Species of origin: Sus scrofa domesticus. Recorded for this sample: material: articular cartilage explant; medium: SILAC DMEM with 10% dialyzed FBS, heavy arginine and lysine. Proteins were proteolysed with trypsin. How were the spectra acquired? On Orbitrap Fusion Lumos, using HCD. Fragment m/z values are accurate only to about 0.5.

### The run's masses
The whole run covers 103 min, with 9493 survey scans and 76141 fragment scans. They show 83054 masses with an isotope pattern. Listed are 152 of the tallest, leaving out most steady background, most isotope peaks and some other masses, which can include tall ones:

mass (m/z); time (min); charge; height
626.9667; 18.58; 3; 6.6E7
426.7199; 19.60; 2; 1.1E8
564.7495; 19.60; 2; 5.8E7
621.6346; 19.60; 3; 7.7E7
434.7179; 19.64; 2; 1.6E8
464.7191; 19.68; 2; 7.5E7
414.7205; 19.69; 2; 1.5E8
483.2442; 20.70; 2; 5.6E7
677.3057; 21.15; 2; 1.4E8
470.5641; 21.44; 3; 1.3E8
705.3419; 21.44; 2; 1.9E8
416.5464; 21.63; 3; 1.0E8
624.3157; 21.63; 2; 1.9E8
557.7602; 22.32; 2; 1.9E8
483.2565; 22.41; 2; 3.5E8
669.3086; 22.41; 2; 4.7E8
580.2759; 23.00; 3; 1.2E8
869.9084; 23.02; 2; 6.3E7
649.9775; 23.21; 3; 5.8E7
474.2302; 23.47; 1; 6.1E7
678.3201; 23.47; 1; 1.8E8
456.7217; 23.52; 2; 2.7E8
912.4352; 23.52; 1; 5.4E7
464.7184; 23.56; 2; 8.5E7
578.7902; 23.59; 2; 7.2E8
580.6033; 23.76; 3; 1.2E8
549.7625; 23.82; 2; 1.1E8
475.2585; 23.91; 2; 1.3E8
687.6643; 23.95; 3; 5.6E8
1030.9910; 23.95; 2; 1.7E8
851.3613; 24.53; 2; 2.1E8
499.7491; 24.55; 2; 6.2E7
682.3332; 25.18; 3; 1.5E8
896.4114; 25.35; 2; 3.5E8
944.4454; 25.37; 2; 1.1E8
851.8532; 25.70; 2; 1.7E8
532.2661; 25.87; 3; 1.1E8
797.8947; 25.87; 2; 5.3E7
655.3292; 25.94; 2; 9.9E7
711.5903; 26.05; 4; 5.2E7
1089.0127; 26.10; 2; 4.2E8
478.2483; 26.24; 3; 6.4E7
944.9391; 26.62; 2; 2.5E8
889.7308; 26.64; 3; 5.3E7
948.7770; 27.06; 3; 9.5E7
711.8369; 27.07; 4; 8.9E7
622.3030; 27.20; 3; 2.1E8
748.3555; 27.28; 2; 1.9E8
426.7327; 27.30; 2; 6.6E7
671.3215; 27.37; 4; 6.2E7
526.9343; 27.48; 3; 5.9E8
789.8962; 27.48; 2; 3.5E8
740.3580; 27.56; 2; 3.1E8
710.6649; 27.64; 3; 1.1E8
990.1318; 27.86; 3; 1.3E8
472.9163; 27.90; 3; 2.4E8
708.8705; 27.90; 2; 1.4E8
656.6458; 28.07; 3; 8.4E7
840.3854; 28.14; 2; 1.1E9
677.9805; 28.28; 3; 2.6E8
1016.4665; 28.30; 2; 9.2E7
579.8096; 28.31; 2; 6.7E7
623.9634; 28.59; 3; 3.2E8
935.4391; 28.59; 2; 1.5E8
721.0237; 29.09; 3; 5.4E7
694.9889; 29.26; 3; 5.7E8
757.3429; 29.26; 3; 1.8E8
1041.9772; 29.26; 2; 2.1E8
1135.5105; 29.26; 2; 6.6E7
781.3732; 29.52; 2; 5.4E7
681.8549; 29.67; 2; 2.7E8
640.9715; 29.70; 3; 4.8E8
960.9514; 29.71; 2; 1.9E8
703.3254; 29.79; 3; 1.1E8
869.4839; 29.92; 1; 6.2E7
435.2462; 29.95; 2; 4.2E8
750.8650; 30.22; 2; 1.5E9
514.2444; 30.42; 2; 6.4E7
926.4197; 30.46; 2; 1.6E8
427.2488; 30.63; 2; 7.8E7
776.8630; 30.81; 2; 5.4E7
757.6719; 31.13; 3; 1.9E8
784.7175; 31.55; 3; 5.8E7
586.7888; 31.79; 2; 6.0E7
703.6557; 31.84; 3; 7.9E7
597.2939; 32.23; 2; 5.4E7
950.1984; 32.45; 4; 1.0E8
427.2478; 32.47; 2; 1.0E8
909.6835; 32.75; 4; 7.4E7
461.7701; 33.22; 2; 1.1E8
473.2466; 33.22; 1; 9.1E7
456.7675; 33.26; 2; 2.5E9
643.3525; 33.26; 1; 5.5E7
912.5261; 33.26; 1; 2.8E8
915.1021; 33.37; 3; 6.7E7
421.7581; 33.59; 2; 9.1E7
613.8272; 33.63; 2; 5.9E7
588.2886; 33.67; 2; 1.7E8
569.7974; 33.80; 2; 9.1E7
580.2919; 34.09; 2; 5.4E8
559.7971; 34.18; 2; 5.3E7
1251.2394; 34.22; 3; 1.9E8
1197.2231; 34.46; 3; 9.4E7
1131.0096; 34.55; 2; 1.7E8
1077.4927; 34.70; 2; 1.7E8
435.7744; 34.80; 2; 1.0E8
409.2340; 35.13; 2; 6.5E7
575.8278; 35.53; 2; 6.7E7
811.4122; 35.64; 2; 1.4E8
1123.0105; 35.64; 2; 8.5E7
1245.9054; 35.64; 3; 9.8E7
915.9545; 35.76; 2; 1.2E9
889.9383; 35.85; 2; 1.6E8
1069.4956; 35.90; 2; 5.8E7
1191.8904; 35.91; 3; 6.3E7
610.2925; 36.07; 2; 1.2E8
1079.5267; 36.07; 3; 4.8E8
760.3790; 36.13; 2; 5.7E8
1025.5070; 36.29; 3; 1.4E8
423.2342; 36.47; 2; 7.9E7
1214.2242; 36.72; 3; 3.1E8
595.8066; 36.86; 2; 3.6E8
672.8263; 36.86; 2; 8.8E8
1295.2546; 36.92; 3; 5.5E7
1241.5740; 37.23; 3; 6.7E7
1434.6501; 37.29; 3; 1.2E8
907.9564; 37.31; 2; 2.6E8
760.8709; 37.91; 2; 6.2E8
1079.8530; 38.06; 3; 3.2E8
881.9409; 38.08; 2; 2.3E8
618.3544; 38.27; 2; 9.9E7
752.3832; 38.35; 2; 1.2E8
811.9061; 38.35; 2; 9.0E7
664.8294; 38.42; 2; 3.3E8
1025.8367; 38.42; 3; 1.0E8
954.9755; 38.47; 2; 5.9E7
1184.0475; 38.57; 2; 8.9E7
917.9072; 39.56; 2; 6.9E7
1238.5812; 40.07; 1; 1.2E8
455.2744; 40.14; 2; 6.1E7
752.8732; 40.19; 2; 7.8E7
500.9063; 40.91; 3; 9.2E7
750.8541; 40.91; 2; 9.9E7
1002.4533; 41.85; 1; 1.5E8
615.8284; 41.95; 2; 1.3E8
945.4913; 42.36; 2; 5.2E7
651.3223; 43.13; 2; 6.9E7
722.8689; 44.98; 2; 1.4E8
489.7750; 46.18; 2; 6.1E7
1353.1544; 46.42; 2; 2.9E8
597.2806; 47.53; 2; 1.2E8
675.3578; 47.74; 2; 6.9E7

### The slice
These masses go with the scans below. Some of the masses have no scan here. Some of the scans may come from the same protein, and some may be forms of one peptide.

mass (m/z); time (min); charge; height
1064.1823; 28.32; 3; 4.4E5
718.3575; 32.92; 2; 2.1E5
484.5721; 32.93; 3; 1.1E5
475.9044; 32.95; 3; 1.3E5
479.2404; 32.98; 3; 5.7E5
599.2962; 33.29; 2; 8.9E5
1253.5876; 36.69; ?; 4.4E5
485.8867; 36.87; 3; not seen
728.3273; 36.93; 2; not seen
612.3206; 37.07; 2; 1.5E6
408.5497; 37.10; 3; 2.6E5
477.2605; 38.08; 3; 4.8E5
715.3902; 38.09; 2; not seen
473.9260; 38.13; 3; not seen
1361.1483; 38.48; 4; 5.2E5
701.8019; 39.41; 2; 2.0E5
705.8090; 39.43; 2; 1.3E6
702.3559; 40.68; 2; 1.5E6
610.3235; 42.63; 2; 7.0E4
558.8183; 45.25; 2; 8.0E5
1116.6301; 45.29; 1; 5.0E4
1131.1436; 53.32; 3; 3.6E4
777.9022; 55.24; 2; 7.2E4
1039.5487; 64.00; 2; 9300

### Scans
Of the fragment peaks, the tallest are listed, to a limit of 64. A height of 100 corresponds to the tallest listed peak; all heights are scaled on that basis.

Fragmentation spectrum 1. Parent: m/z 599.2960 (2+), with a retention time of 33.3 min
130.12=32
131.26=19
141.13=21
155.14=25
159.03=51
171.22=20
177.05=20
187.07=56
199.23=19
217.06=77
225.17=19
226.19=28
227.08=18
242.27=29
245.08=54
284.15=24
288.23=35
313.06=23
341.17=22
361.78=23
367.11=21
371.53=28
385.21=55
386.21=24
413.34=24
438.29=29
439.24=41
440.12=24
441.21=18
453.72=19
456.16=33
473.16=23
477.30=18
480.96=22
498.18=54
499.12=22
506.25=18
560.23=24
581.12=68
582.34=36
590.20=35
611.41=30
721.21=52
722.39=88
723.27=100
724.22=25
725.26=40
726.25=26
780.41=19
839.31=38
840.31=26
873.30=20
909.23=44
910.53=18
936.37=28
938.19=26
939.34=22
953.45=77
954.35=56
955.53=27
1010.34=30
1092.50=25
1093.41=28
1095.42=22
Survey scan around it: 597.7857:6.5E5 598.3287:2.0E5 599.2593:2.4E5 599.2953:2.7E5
Assignment: DENNNLLTEK[Label:13C(6)15N(2)], near certain, 99%
Protein: SPARC (SPARC, P20112)
Annotated peaks: 155.14 is y1, 217.06 is a2, 245.08 is b2, 284.15 is y2, 341.17 is b3-H2O, 367.11 is y3-H2O, 385.21 is y3, 456.16 is b4-NH3, 473.16 is b4, 477.30 is y8(2+), 498.18 is y4, 499.12 is y4 iso1, 590.20 is prec-H2O(2+), 611.41 is y5, 725.26 is y6, 839.31 is y7, 840.31 is y7 iso1, 936.37 is y8-NH3, 953.45 is y8, 954.35 is y8 iso1

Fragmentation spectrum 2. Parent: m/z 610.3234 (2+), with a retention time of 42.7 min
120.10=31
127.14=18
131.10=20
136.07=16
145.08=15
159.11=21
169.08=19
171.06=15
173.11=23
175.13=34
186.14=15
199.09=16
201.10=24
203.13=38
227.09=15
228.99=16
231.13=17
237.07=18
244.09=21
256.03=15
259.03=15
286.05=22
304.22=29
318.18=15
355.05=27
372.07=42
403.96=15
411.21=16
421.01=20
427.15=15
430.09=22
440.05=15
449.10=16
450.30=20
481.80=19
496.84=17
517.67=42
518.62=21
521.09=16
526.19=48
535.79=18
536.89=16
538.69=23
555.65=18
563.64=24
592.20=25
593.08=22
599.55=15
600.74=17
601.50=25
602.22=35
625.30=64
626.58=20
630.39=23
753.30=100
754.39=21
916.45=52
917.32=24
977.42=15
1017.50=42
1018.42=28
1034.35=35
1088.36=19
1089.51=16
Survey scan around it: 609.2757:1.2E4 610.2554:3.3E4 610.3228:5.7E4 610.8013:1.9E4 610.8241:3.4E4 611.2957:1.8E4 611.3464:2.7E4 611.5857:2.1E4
Assignment: MATYQVVELR[Label:13C(6)15N(4)], near certain, 99%
Protein: Sad1 and UNC84 domain containing 2 (SUN2, A0A0B8RT38)
Annotated peaks: 136.07 is imm Y, 175.13 is a2, 203.13 is b2, 286.05 is b3-H2O, 304.22 is b3, 427.15 is y3, 449.10 is b4-H2O, 526.19 is y4, 601.50 is prec-H2O(2+), 602.22 is prec-NH3(2+), 625.30 is y5, 753.30 is y6, 754.39 is y6 iso1, 916.45 is y7, 917.32 is y7 iso1, 1017.50 is y8, 1088.36 is y9, 1089.51 is y9 iso1

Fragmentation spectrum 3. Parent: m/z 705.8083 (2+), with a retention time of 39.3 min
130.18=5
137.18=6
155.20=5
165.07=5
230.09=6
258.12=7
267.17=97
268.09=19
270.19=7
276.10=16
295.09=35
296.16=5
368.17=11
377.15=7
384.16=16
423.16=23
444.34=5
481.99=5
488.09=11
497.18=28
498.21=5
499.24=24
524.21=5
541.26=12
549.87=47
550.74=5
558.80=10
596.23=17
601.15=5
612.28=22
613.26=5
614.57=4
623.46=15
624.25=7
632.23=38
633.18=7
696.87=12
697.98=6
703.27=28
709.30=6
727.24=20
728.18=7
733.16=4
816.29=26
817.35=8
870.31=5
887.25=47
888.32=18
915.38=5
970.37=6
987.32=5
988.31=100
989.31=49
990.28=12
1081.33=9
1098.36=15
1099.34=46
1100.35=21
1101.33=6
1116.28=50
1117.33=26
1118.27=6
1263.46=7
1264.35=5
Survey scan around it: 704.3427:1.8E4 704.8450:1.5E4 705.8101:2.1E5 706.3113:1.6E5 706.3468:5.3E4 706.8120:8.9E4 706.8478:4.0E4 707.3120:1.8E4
Assignment: FFQTC[Carbamidomethyl]DLDNDK[Label:13C(6)15N(2)], near certain, 99%
Protein: SPARC (SPARC, P20112)
Annotated peaks: 137.18 is y1-H2O, 155.20 is y1, 267.17 is a2, 270.19 is y2, 295.09 is b2, 384.16 is y3, 423.16 is b3, 444.34 is y7(2+), 499.24 is y4, 524.21 is b4, 549.87 is y9-H2O(2+), 558.80 is y9(2+), 612.28 is y5, 613.26 is y5 iso1, 623.46 is y10-H2O(2+), 632.23 is y10(2+), 696.87 is prec-H2O(2+), 709.30 is y6-H2O, 727.24 is y6, 728.18 is y6 iso1, 870.31 is y7-NH3, 887.25 is y7, 888.32 is y7 iso1, 970.37 is y8-H2O, 988.31 is y8, 989.31 is y8 iso1, 1098.36 is y9-H2O, 1116.28 is y9, 1117.33 is y9 iso1, 1263.46 is y10, 1264.35 is y10 iso1

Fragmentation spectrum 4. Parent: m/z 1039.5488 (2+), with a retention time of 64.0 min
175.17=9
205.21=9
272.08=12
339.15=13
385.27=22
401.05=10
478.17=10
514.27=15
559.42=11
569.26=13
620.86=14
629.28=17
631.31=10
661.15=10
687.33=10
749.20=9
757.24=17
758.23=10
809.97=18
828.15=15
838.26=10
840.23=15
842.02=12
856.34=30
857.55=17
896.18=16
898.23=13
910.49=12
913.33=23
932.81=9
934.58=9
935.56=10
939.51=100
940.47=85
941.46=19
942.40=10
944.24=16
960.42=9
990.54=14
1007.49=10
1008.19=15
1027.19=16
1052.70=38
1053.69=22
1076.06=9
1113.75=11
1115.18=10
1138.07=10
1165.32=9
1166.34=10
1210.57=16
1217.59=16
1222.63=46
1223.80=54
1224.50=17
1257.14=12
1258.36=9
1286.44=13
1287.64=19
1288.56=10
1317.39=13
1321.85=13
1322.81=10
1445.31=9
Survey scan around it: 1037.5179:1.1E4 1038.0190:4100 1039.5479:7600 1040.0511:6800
Assignment: [Gln->pyro-Glu]-QSSVEDQVGLLPQQLQAVR, near certain, 99%
Protein: Sad1 and UNC84 domain containing 2 (SUN2, A0A0B8RT38)
Annotated peaks: 175.17 is y1, 385.27 is b4, 514.27 is b5, 569.26 is y5-NH3, 629.28 is b6, 757.24 is b7, 758.23 is b7 iso1, 838.26 is b8-H2O, 856.34 is b8, 913.33 is b9, 939.51 is y8, 1052.70 is y9, 1053.69 is y9 iso1, 1222.63 is y11, 1321.85 is y12, 1322.81 is y12 iso1

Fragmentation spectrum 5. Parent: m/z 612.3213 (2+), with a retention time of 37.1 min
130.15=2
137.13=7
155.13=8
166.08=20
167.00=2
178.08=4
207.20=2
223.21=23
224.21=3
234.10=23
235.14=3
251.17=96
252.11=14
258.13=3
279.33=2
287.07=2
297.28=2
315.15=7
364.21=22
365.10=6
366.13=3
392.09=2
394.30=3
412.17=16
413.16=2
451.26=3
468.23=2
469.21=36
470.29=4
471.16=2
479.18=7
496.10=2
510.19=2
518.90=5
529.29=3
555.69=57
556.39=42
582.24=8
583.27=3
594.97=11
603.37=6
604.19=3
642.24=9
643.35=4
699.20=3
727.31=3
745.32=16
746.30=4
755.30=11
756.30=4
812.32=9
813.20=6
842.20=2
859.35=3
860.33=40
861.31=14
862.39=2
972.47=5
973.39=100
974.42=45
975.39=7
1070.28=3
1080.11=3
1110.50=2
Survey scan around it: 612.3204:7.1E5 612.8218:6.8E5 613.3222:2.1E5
Assignment: LHLDYIGPC[Carbamidomethyl]K[Label:13C(6)15N(2)], near certain, 99%
Protein: SPARC (SPARC, P20112)
Annotated peaks: 137.13 is y1-H2O, 155.13 is y1, 223.21 is a2, 234.10 is b2-NH3, 251.17 is b2, 315.15 is y2, 364.21 is b3, 365.10 is b3 iso1, 412.17 is y3, 413.16 is y3 iso1, 469.21 is y4, 470.29 is y4 iso1, 479.18 is b4, 555.69 is y9(2+), 582.24 is y5, 583.27 is y5 iso1, 603.37 is prec-H2O(2+), 642.24 is b5, 643.35 is b5 iso1, 745.32 is y6, 746.30 is y6 iso1, 755.30 is b6, 756.30 is b6 iso1, 812.32 is b7, 813.20 is b7 iso1, 860.33 is y7, 861.31 is y7 iso1, 973.39 is y8, 974.42 is y8 iso1, 1110.50 is y9

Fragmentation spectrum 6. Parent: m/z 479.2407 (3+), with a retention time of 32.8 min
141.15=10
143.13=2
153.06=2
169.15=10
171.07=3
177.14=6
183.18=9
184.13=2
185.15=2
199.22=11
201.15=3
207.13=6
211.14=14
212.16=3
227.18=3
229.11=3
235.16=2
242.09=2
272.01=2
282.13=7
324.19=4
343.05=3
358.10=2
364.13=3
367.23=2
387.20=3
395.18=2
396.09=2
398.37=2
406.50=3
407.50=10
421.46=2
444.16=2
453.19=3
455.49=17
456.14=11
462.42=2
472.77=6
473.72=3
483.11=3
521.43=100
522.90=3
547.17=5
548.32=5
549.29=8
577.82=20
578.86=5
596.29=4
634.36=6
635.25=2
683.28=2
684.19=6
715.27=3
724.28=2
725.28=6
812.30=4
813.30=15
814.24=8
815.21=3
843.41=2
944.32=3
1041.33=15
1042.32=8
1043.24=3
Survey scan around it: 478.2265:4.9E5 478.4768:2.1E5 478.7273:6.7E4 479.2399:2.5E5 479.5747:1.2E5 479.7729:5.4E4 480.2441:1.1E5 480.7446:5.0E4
Assignment: APLIPMEHC[Carbamidomethyl]TTR[Label:13C(6)15N(4)], near certain, 99%
Protein: SPARC (SPARC, P20112)
Annotated peaks: 141.15 is a2, 169.15 is b2, 282.13 is b3, 367.23 is a4, 387.20 is y3, 395.18 is b4, 407.50 is y6(2+), 455.49 is y11(3+), 472.77 is y7(2+), 521.43 is y8(2+), 547.17 is y4, 577.82 is y9(2+), 634.36 is y10(2+), 684.19 is y5, 813.30 is y6, 814.24 is y6 iso1, 944.32 is y7, 1041.33 is y8, 1042.32 is y8 iso1

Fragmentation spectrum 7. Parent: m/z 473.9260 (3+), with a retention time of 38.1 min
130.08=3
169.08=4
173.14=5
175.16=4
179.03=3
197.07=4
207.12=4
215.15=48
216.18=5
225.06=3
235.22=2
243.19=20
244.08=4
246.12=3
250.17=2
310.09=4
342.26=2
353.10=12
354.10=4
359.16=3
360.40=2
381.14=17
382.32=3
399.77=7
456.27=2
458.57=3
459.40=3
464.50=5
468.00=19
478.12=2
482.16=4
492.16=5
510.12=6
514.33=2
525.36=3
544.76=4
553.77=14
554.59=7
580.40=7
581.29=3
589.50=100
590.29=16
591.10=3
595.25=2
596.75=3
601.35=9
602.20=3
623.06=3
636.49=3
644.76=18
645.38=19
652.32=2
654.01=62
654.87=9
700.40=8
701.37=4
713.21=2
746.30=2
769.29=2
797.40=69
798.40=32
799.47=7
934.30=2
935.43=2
Assignment: LEAGDHPVELLAR, near certain, 99%
Protein: SPARC (SPARC, P20112)
Annotated peaks: 175.16 is y1, 215.15 is a2, 225.06 is b2-H2O, 243.19 is b2, 246.12 is y2, 353.10 is b4-H2O, 354.10 is b4-H2O iso1, 359.16 is y3, 525.36 is y9(2+), 553.77 is y10(2+), 589.50 is y11(2+), 601.35 is y5, 602.20 is y5 iso1, 644.76 is y12-H2O(2+), 654.01 is y12(2+), 700.40 is y6, 701.37 is y6 iso1, 797.40 is y7, 798.40 is y7 iso1

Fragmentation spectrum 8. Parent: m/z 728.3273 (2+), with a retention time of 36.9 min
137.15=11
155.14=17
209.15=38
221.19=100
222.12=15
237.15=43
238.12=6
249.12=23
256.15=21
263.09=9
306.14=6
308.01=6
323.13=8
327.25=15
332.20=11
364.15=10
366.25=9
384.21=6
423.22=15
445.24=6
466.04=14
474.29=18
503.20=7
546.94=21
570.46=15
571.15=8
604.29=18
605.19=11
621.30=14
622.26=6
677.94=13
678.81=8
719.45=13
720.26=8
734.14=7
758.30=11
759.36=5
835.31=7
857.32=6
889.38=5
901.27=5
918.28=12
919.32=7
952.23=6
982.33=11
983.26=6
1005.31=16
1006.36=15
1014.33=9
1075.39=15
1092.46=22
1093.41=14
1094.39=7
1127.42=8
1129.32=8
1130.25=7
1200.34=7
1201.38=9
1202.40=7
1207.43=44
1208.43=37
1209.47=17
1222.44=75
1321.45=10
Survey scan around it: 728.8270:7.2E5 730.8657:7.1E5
Assignment: TFDSSC[Carbamidomethyl]HFFATK[Label:13C(6)15N(2)], near certain, 99%
Protein: SPARC (SPARC, P20112)
Annotated peaks: 137.15 is y1-H2O, 155.14 is y1, 221.19 is a2, 249.12 is b2, 256.15 is y2, 327.25 is y3, 364.15 is b3, 423.22 is a4, 474.29 is y4, 503.20 is y8(2+), 546.94 is y9(2+), 604.29 is y5-NH3 or y10(2+), 621.30 is y5, 622.26 is y5 iso1, 677.94 is y11(2+), 719.45 is prec-H2O(2+), 758.30 is y6, 759.36 is y6 iso1, 835.31 is b7, 918.28 is y7, 919.32 is y7 iso1, 982.33 is b8, 983.26 is b8 iso1, 1005.31 is y8, 1075.39 is y9-NH3, 1092.46 is y9, 1093.41 is y9 iso1, 1129.32 is b9, 1200.34 is b10, 1207.43 is y10, 1208.43 is y10 iso1

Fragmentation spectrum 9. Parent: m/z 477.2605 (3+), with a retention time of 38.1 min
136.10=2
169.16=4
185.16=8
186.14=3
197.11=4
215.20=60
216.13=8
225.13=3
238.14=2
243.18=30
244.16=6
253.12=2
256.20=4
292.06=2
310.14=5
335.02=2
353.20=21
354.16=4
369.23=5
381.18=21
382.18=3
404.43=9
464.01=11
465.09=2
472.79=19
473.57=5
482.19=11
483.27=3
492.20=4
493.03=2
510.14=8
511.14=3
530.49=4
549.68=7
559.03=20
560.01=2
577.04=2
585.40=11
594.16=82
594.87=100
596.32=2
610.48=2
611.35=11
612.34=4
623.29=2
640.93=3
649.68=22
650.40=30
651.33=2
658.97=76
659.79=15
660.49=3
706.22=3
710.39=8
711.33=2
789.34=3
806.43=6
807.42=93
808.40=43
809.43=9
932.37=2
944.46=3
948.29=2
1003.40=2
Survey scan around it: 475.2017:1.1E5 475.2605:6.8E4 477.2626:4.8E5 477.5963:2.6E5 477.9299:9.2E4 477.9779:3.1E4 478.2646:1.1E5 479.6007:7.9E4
Relative to scan 7, this peptide measures about 10.00 Da heavier. Shared peaks include scan 7's b2. Moved by the same mass: scan 7's y1 to 185.16, y2 to 256.20, y3 to 369.23, y5 to 611.35, y6 to 710.39.
Assignment: LEAGDHPVELLAR[Label:13C(6)15N(4)], near certain, 99%
Protein: SPARC (SPARC, P20112)
Annotated peaks: 185.16 is y1, 215.20 is a2, 225.13 is b2-H2O, 238.14 is y2-H2O, 243.18 is b2, 256.20 is y2, 353.20 is b4-H2O, 354.16 is b4-H2O iso1, 369.23 is y3, 404.43 is y7(2+), 472.79 is y8(2+), 482.19 is y4, 483.27 is y4 iso1, 530.49 is y9(2+), 559.03 is y10(2+), 585.40 is y11-H2O(2+), 594.16 is y11(2+), 611.35 is y5, 612.34 is y5 iso1, 658.97 is y12(2+), 710.39 is y6, 711.33 is y6 iso1, 807.42 is y7, 808.40 is y7 iso1, 944.46 is y8, 948.29 is b9

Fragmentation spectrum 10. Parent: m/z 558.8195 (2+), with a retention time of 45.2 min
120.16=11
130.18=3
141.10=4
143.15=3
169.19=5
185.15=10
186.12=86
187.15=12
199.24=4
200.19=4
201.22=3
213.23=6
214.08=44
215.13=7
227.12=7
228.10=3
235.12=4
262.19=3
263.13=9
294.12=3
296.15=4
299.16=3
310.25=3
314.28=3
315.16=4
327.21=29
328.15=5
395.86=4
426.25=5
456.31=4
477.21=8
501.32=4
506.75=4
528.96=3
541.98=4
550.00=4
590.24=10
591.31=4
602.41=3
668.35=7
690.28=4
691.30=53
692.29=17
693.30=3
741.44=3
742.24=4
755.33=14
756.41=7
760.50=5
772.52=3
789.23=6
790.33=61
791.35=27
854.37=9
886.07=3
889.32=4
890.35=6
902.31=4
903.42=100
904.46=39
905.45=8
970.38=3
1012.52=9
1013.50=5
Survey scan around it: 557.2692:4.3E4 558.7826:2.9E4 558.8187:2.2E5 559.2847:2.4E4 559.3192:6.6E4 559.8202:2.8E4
Assignment: NVLVTLYER[Label:13C(6)15N(4)], near certain, 99%
Protein: SPARC (SPARC, P20112)
Annotated peaks: 185.15 is y1, 186.12 is a2, 214.08 is b2, 299.16 is a3, 310.25 is b3-NH3, 327.21 is b3, 426.25 is b4, 477.21 is y3, 590.24 is y4, 591.31 is y4 iso1, 691.30 is y5, 692.29 is y5 iso1, 790.33 is y6, 791.35 is y6 iso1, 903.42 is y7, 904.46 is y7 iso1

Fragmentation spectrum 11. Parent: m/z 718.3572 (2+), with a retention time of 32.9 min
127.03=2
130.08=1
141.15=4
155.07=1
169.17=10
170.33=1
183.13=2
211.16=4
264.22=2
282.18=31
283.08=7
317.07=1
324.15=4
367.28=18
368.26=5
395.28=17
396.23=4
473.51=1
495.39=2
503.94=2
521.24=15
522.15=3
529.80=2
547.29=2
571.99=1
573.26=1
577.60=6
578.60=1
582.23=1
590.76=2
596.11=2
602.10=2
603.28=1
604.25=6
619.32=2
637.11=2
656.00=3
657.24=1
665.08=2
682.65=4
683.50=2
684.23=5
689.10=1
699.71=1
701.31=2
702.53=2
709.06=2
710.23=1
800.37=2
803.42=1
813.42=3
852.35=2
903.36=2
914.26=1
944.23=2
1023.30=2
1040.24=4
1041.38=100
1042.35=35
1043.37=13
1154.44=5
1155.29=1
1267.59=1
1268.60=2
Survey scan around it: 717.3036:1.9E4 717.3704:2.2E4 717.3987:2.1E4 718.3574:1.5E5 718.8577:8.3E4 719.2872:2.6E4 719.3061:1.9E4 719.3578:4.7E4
Same neutral mass as scan 6, at another charge and at about the same time. Recurring here: that scan's b2, b3, b4, y5, y6, y7, y8 and y8(2+).
Assignment: APLIPMEHC[Carbamidomethyl]TTR[Label:13C(6)15N(4)], near certain, 99%
Protein: SPARC (SPARC, P20112)
Annotated peaks: 141.15 is a2, 169.17 is b2, 264.22 is b3-H2O, 282.18 is b3, 367.28 is a4, 395.28 is b4, 396.23 is b4 iso1, 521.24 is y8(2+), 684.23 is y5, 813.42 is y6, 944.23 is y7, 1023.30 is y8-H2O, 1041.38 is y8, 1042.35 is y8 iso1, 1154.44 is y9, 1155.29 is y9 iso1

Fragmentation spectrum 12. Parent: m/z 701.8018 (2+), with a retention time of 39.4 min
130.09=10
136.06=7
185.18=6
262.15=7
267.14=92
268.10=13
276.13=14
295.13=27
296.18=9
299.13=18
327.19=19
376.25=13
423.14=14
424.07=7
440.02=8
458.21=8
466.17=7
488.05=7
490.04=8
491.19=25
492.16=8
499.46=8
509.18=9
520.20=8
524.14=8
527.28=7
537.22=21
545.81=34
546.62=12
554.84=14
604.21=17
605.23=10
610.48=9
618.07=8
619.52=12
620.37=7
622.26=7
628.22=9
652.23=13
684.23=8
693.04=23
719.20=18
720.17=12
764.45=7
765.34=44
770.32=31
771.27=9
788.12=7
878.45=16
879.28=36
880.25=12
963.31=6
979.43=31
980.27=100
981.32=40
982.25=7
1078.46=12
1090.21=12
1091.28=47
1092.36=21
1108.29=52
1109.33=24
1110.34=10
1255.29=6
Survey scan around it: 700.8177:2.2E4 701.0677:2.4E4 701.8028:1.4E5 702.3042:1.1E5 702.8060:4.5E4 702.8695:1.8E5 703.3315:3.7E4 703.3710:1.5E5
Against scan 3, the neutral mass is about 8.01 Da lighter. Shared peaks include that scan's b2, b3 and b4. Moved by the same mass: scan 3's y2 to 262.15, y3 to 376.25, y4 to 491.19, y5 to 604.21, y6 to 719.20.
Assignment: FFQTC[Carbamidomethyl]DLDNDK, near certain, 99%
Protein: SPARC (SPARC, P20112)
Annotated peaks: 130.09 is y1-NH3, 262.15 is y2, 267.14 is a2, 295.13 is b2, 376.25 is y3, 423.14 is b3, 440.02 is y7(2+), 491.19 is y4, 492.16 is y4 iso1, 524.14 is b4, 545.81 is y9-H2O(2+), 554.84 is y9(2+), 604.21 is y5, 628.22 is y10(2+), 684.23 is b5, 693.04 is prec-H2O(2+), 719.20 is y6, 879.28 is y7, 880.25 is y7 iso1, 963.31 is y8-NH3, 980.27 is y8, 981.32 is y8 iso1, 1108.29 is y9, 1109.33 is y9 iso1, 1255.29 is y10

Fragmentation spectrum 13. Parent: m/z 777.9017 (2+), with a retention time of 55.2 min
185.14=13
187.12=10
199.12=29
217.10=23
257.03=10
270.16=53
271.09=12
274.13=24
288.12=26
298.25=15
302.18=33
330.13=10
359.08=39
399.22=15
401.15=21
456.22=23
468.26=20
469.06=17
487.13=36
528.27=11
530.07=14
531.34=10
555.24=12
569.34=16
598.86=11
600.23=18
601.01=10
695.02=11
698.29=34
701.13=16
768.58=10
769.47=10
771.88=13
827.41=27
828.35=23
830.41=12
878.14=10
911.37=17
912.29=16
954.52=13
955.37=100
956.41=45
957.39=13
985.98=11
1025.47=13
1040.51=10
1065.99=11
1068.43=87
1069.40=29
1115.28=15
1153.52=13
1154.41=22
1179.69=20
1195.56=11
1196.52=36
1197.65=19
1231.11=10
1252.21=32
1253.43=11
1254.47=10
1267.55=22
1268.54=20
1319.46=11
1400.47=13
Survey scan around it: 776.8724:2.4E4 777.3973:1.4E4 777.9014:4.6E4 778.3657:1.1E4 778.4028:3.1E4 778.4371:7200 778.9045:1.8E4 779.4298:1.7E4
Assignment: DTAAQIQEELGTLR[Label:13C(6)15N(4)], near certain, 99%
Protein: Sad1 and UNC84 domain containing 2 (SUN2, A0A0B8RT38)
Annotated peaks: 185.14 is y1, 199.12 is b2-H2O, 217.10 is b2, 270.16 is b3-H2O, 288.12 is b3, 298.25 is y2, 359.08 is b4, 399.22 is y3, 456.22 is y4, 487.13 is b5, 569.34 is y5, 598.86 is y10(2+), 600.23 is b6, 698.29 is y6, 827.41 is y7, 955.37 is y8, 956.41 is y8 iso1, 1068.43 is y9, 1069.40 is y9 iso1, 1196.52 is y10, 1197.65 is y10 iso1, 1267.55 is y11, 1268.54 is y11 iso1

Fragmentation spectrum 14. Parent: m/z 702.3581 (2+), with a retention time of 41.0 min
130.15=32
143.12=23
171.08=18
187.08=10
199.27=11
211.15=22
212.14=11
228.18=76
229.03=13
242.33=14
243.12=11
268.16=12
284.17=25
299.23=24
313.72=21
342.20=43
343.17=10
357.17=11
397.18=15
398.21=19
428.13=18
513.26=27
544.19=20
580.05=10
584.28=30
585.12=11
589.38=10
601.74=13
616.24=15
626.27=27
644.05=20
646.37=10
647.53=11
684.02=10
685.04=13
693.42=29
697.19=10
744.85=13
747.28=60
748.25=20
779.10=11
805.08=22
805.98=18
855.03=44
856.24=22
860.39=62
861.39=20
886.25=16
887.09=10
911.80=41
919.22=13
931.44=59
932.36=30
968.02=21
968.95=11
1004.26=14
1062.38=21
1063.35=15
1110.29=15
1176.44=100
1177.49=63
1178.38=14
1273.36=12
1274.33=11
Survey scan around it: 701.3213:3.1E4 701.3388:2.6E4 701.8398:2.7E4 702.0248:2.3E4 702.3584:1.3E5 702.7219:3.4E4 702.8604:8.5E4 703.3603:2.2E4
Assignment: VQNMALYADVSGK[Label:13C(6)15N(2)], near certain, 99%
Protein: Translocon-associated protein subunit delta (SSR4, A0A8D1G4K6)
Annotated peaks: 211.15 is b2-NH3, 228.18 is b2, 299.23 is y3, 342.20 is b3, 398.21 is y4, 513.26 is y5, 544.19 is b5, 584.28 is y6, 585.12 is y6 iso1, 693.42 is prec-H2O(2+), 747.28 is y7, 748.25 is y7 iso1, 860.39 is y8, 861.39 is y8 iso1, 931.44 is y9, 932.36 is y9 iso1, 1062.38 is y10, 1063.35 is y10 iso1, 1176.44 is y11, 1177.49 is y11 iso1

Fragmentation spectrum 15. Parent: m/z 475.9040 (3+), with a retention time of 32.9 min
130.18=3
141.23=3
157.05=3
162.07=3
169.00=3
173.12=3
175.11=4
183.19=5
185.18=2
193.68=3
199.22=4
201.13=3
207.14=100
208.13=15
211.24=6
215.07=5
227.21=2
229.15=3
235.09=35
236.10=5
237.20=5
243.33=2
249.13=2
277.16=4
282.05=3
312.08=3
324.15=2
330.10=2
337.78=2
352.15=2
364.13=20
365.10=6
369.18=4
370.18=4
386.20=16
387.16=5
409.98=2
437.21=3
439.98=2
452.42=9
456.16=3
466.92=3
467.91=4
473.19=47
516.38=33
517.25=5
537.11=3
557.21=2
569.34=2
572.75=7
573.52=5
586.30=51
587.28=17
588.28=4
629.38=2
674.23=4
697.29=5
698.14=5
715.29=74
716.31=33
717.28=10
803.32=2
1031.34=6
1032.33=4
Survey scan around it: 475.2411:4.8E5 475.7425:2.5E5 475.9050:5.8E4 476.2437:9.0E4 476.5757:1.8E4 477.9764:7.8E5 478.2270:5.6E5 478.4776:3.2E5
Against scan 11, the neutral mass is about 10.01 Da lighter. The peaks in common include that scan's b2 and b3. Shifted by that mass, divided by the ion's charge: that scan's y5 to 674.23, y6 to 803.32, y8(2+) to 516.38.
Assignment: APLIPMEHC[Carbamidomethyl]TTR, very likely, 90%
Protein: SPARC (SPARC, P20112)
Annotated peaks: 169.00 is b2, 175.11 is y1, 282.05 is b3, 452.42 is y11(3+), 467.91 is y7(2+), 516.38 is y8(2+), 537.11 is y4, 572.75 is y9(2+), 629.38 is y10(2+), 674.23 is y5, 803.32 is y6

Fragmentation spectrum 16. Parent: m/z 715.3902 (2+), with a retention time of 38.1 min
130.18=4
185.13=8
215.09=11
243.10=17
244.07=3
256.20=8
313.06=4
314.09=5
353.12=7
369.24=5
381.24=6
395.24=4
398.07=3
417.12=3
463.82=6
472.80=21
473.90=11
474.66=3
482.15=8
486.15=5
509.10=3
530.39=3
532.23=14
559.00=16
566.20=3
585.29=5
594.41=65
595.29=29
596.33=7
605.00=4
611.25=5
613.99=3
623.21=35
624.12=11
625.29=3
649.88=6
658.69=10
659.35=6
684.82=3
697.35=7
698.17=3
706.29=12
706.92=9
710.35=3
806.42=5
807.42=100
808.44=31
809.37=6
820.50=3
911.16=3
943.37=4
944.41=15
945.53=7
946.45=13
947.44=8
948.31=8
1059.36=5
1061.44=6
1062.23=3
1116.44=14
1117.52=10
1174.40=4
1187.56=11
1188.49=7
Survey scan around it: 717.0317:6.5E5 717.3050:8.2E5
The same neutral mass as scan 9, at another charge and at about the same time. Shared peaks include scan 9's y6, y7, y8, y8(2+), y9(2+), y10(2+), y11(2+) and y12(2+).
Assignment: LEAGDHPVELLAR[Label:13C(6)15N(4)], near certain, 99%
Protein: SPARC (SPARC, P20112)
Annotated peaks: 185.13 is y1, 215.09 is a2, 243.10 is b2, 256.20 is y2, 314.09 is b3, 353.12 is b4-H2O, 369.24 is y3, 472.80 is y8(2+), 482.15 is y4, 486.15 is b5, 530.39 is y9(2+), 559.00 is y10(2+), 594.41 is y11(2+), 611.25 is y5, 623.21 is b6, 624.12 is b6 iso1, 658.69 is y12(2+), 706.29 is prec-H2O(2+), 710.35 is y6, 807.42 is y7, 808.44 is y7 iso1, 944.41 is y8, 945.53 is y8 iso1, 948.31 is b9, 1061.44 is b10, 1116.44 is y10, 1117.52 is y10 iso1, 1174.40 is b11, 1187.56 is y11, 1188.49 is y11 iso1

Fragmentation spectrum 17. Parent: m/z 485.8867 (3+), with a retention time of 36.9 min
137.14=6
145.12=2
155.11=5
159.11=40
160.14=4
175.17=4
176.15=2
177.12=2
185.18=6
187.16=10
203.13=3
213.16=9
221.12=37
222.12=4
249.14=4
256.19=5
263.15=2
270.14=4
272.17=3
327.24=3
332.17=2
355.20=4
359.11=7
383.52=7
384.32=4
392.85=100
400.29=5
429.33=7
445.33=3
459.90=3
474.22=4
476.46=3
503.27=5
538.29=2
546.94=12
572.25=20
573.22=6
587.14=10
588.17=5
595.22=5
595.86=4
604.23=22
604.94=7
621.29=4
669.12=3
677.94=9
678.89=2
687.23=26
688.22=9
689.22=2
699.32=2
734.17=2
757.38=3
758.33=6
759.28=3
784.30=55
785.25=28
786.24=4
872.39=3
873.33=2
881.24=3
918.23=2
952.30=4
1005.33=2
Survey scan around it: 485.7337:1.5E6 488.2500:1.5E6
Same neutral mass as scan 8, at another charge and at about the same time. Recurring here: that scan's y3, y4, y5, y6, y8, y8(2+), y9(2+) and y11(2+).
Assignment: TFDSSC[Carbamidomethyl]HFFATK[Label:13C(6)15N(2)], near certain, 99%
Protein: SPARC (SPARC, P20112)
Annotated peaks: 137.14 is y1-H2O, 155.11 is y1, 221.12 is a2, 249.14 is b2, 256.19 is y2, 327.24 is y3, 459.90 is y7(2+), 474.22 is y4, 503.27 is y8(2+), 538.29 is b5, 546.94 is y9(2+), 604.23 is y10(2+) or y5-NH3, 621.29 is y5, 677.94 is y11(2+), 758.33 is y6, 759.28 is y6 iso1, 1005.33 is y8

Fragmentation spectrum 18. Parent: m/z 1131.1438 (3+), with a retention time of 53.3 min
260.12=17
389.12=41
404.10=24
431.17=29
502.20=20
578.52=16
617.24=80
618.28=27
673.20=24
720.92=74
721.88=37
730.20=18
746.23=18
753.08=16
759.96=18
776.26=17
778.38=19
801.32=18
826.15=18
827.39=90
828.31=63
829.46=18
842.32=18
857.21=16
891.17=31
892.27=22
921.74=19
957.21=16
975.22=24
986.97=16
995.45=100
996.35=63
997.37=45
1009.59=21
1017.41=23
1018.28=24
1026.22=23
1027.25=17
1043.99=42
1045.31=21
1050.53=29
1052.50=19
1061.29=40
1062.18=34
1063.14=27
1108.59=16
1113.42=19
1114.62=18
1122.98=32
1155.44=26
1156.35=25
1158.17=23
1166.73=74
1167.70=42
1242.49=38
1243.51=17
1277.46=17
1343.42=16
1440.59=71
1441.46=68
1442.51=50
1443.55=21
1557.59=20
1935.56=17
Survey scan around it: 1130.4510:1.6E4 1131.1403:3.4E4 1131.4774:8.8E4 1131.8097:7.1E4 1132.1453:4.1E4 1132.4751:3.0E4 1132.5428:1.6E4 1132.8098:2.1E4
Assignment: VC[Carbamidomethyl]ELDENNSPMC[Carbamidomethyl]VC[Carbamidomethyl]QDPTSC[Carbamidomethyl]PAPIGEFEK[Label:13C(6)15N(2)], near certain, 99%
Protein: SPARC (SPARC, P20112)
Annotated peaks: 260.12 is b2, 389.12 is b3, 431.17 is y3, 502.20 is b4, 617.24 is y5 or b5, 720.92 is y13(2+), 730.20 is y6, 746.23 is b6, 778.38 is y14(2+), 827.39 is y7, 842.32 is y15(2+) or b7-H2O, 957.21 is b8-NH3, 995.45 is y9, 996.35 is y9 iso1, 1061.29 is b9, 1062.18 is b9 iso1, 1108.59 is y19-H2O(2+), 1155.44 is y10, 1242.49 is y11, 1243.51 is y11 iso1, 1440.59 is y13, 1441.46 is y13 iso1, 1557.59 is y27-H2O(2+)

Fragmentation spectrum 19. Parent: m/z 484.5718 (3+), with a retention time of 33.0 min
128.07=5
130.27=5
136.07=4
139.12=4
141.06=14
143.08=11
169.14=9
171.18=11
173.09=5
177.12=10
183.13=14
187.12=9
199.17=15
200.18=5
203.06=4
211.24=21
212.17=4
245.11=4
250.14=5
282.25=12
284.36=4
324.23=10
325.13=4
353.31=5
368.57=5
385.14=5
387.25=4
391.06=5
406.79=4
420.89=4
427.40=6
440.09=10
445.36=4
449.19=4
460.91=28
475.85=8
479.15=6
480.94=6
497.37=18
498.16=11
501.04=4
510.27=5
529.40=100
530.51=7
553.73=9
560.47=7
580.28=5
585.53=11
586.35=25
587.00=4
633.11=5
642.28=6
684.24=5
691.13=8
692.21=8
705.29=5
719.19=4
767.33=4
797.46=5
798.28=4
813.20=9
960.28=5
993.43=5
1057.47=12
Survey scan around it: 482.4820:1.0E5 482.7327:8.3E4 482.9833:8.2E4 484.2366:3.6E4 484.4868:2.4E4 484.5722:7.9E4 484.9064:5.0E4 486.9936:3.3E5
Relative to scan 6, the neutral mass is about 15.99 Da heavier. Recurring here: scan 6's b2, b3, y3, y5 and y6. Shifted by that mass, divided by the ion's charge: that scan's y7 to 960.28, y7(2+) to 480.94, y8 to 1057.47, y8(2+) to 529.40, y10(2+) to 642.28.
Assignment: APLIPM[Oxidation]EHC[Carbamidomethyl]TTR[Label:13C(6)15N(4)], very likely, 90%; alternatively APLIP[Oxidation]MEHC[Carbamidomethyl]TTR[Label:13C(6)15N(4)], long shot, 10%
Protein: SPARC (SPARC, P20112)
Annotated peaks under the best match: 141.06 is a2, 169.14 is b2, 282.25 is b3, 387.25 is y3, 480.94 is y7(2+), 529.40 is y8(2+), 642.28 is y10(2+), 684.24 is y5, 691.13 is y11(2+), 813.20 is y6, 960.28 is y7, 1057.47 is y8

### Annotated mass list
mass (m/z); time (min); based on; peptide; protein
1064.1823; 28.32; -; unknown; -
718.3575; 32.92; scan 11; APLIPMEHC[Carbamidomethyl]TTR[Label:13C(6)15N(4)]; SPARC
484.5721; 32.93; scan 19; APLIPM[Oxidation]EHC[Carbamidomethyl]TTR[Label:13C(6)15N(4)] (site uncertain); SPARC
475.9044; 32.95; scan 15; APLIPMEHC[Carbamidomethyl]TTR; SPARC
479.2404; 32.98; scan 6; APLIPMEHC[Carbamidomethyl]TTR[Label:13C(6)15N(4)]; SPARC
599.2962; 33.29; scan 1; DENNNLLTEK[Label:13C(6)15N(2)]; SPARC
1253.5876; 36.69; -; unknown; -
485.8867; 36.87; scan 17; TFDSSC[Carbamidomethyl]HFFATK[Label:13C(6)15N(2)]; SPARC
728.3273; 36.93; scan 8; TFDSSC[Carbamidomethyl]HFFATK[Label:13C(6)15N(2)]; SPARC
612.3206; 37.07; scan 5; LHLDYIGPC[Carbamidomethyl]K[Label:13C(6)15N(2)]; SPARC
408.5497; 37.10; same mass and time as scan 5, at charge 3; LHLDYIGPC[Carbamidomethyl]K[Label:13C(6)15N(2)]; SPARC
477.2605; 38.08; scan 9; LEAGDHPVELLAR[Label:13C(6)15N(4)]; SPARC
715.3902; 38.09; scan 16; LEAGDHPVELLAR[Label:13C(6)15N(4)]; SPARC
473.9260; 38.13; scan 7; LEAGDHPVELLAR; SPARC
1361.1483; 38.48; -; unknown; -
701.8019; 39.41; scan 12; FFQTC[Carbamidomethyl]DLDNDK; SPARC
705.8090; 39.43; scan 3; FFQTC[Carbamidomethyl]DLDNDK[Label:13C(6)15N(2)]; SPARC
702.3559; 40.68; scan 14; VQNMALYADVSGK[Label:13C(6)15N(2)]; SSR4
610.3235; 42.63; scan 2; MATYQVVELR[Label:13C(6)15N(4)]; SUN2
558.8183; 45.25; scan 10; NVLVTLYER[Label:13C(6)15N(4)]; SPARC
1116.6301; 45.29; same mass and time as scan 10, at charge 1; NVLVTLYER[Label:13C(6)15N(4)]; SPARC
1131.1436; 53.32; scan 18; VC[Carbamidomethyl]ELDENNSPMC[Carbamidomethyl]VC[Carbamidomethyl]QDPTSC[Carbamidomethyl]PAPIGEFEK[Label:13C(6)15N(2)]; SPARC
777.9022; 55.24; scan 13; DTAAQIQEELGTLR[Label:13C(6)15N(4)]; SUN2
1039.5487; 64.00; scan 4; [Gln->pyro-Glu]-QSSVEDQVGLLPQQLQAVR; SUN2

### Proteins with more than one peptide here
- Scans 1, 3, 5, 6, 7, 8, 9, 10, 11, 12, 15, 16, 17, 18 and 19: 8 peptides of SPARC (SPARC, P20112). These scans cover residues 79-107, 115-126, 138-147, 170-188, 203-215 and 254-276 of its 300 residues.
- Scans 2, 4 and 13: 3 peptides of Sad1 and UNC84 domain containing 2 (SUN2, A0A0B8RT38). These scans cover residues 363-376, 445-463 and 697-706 of its 730 residues.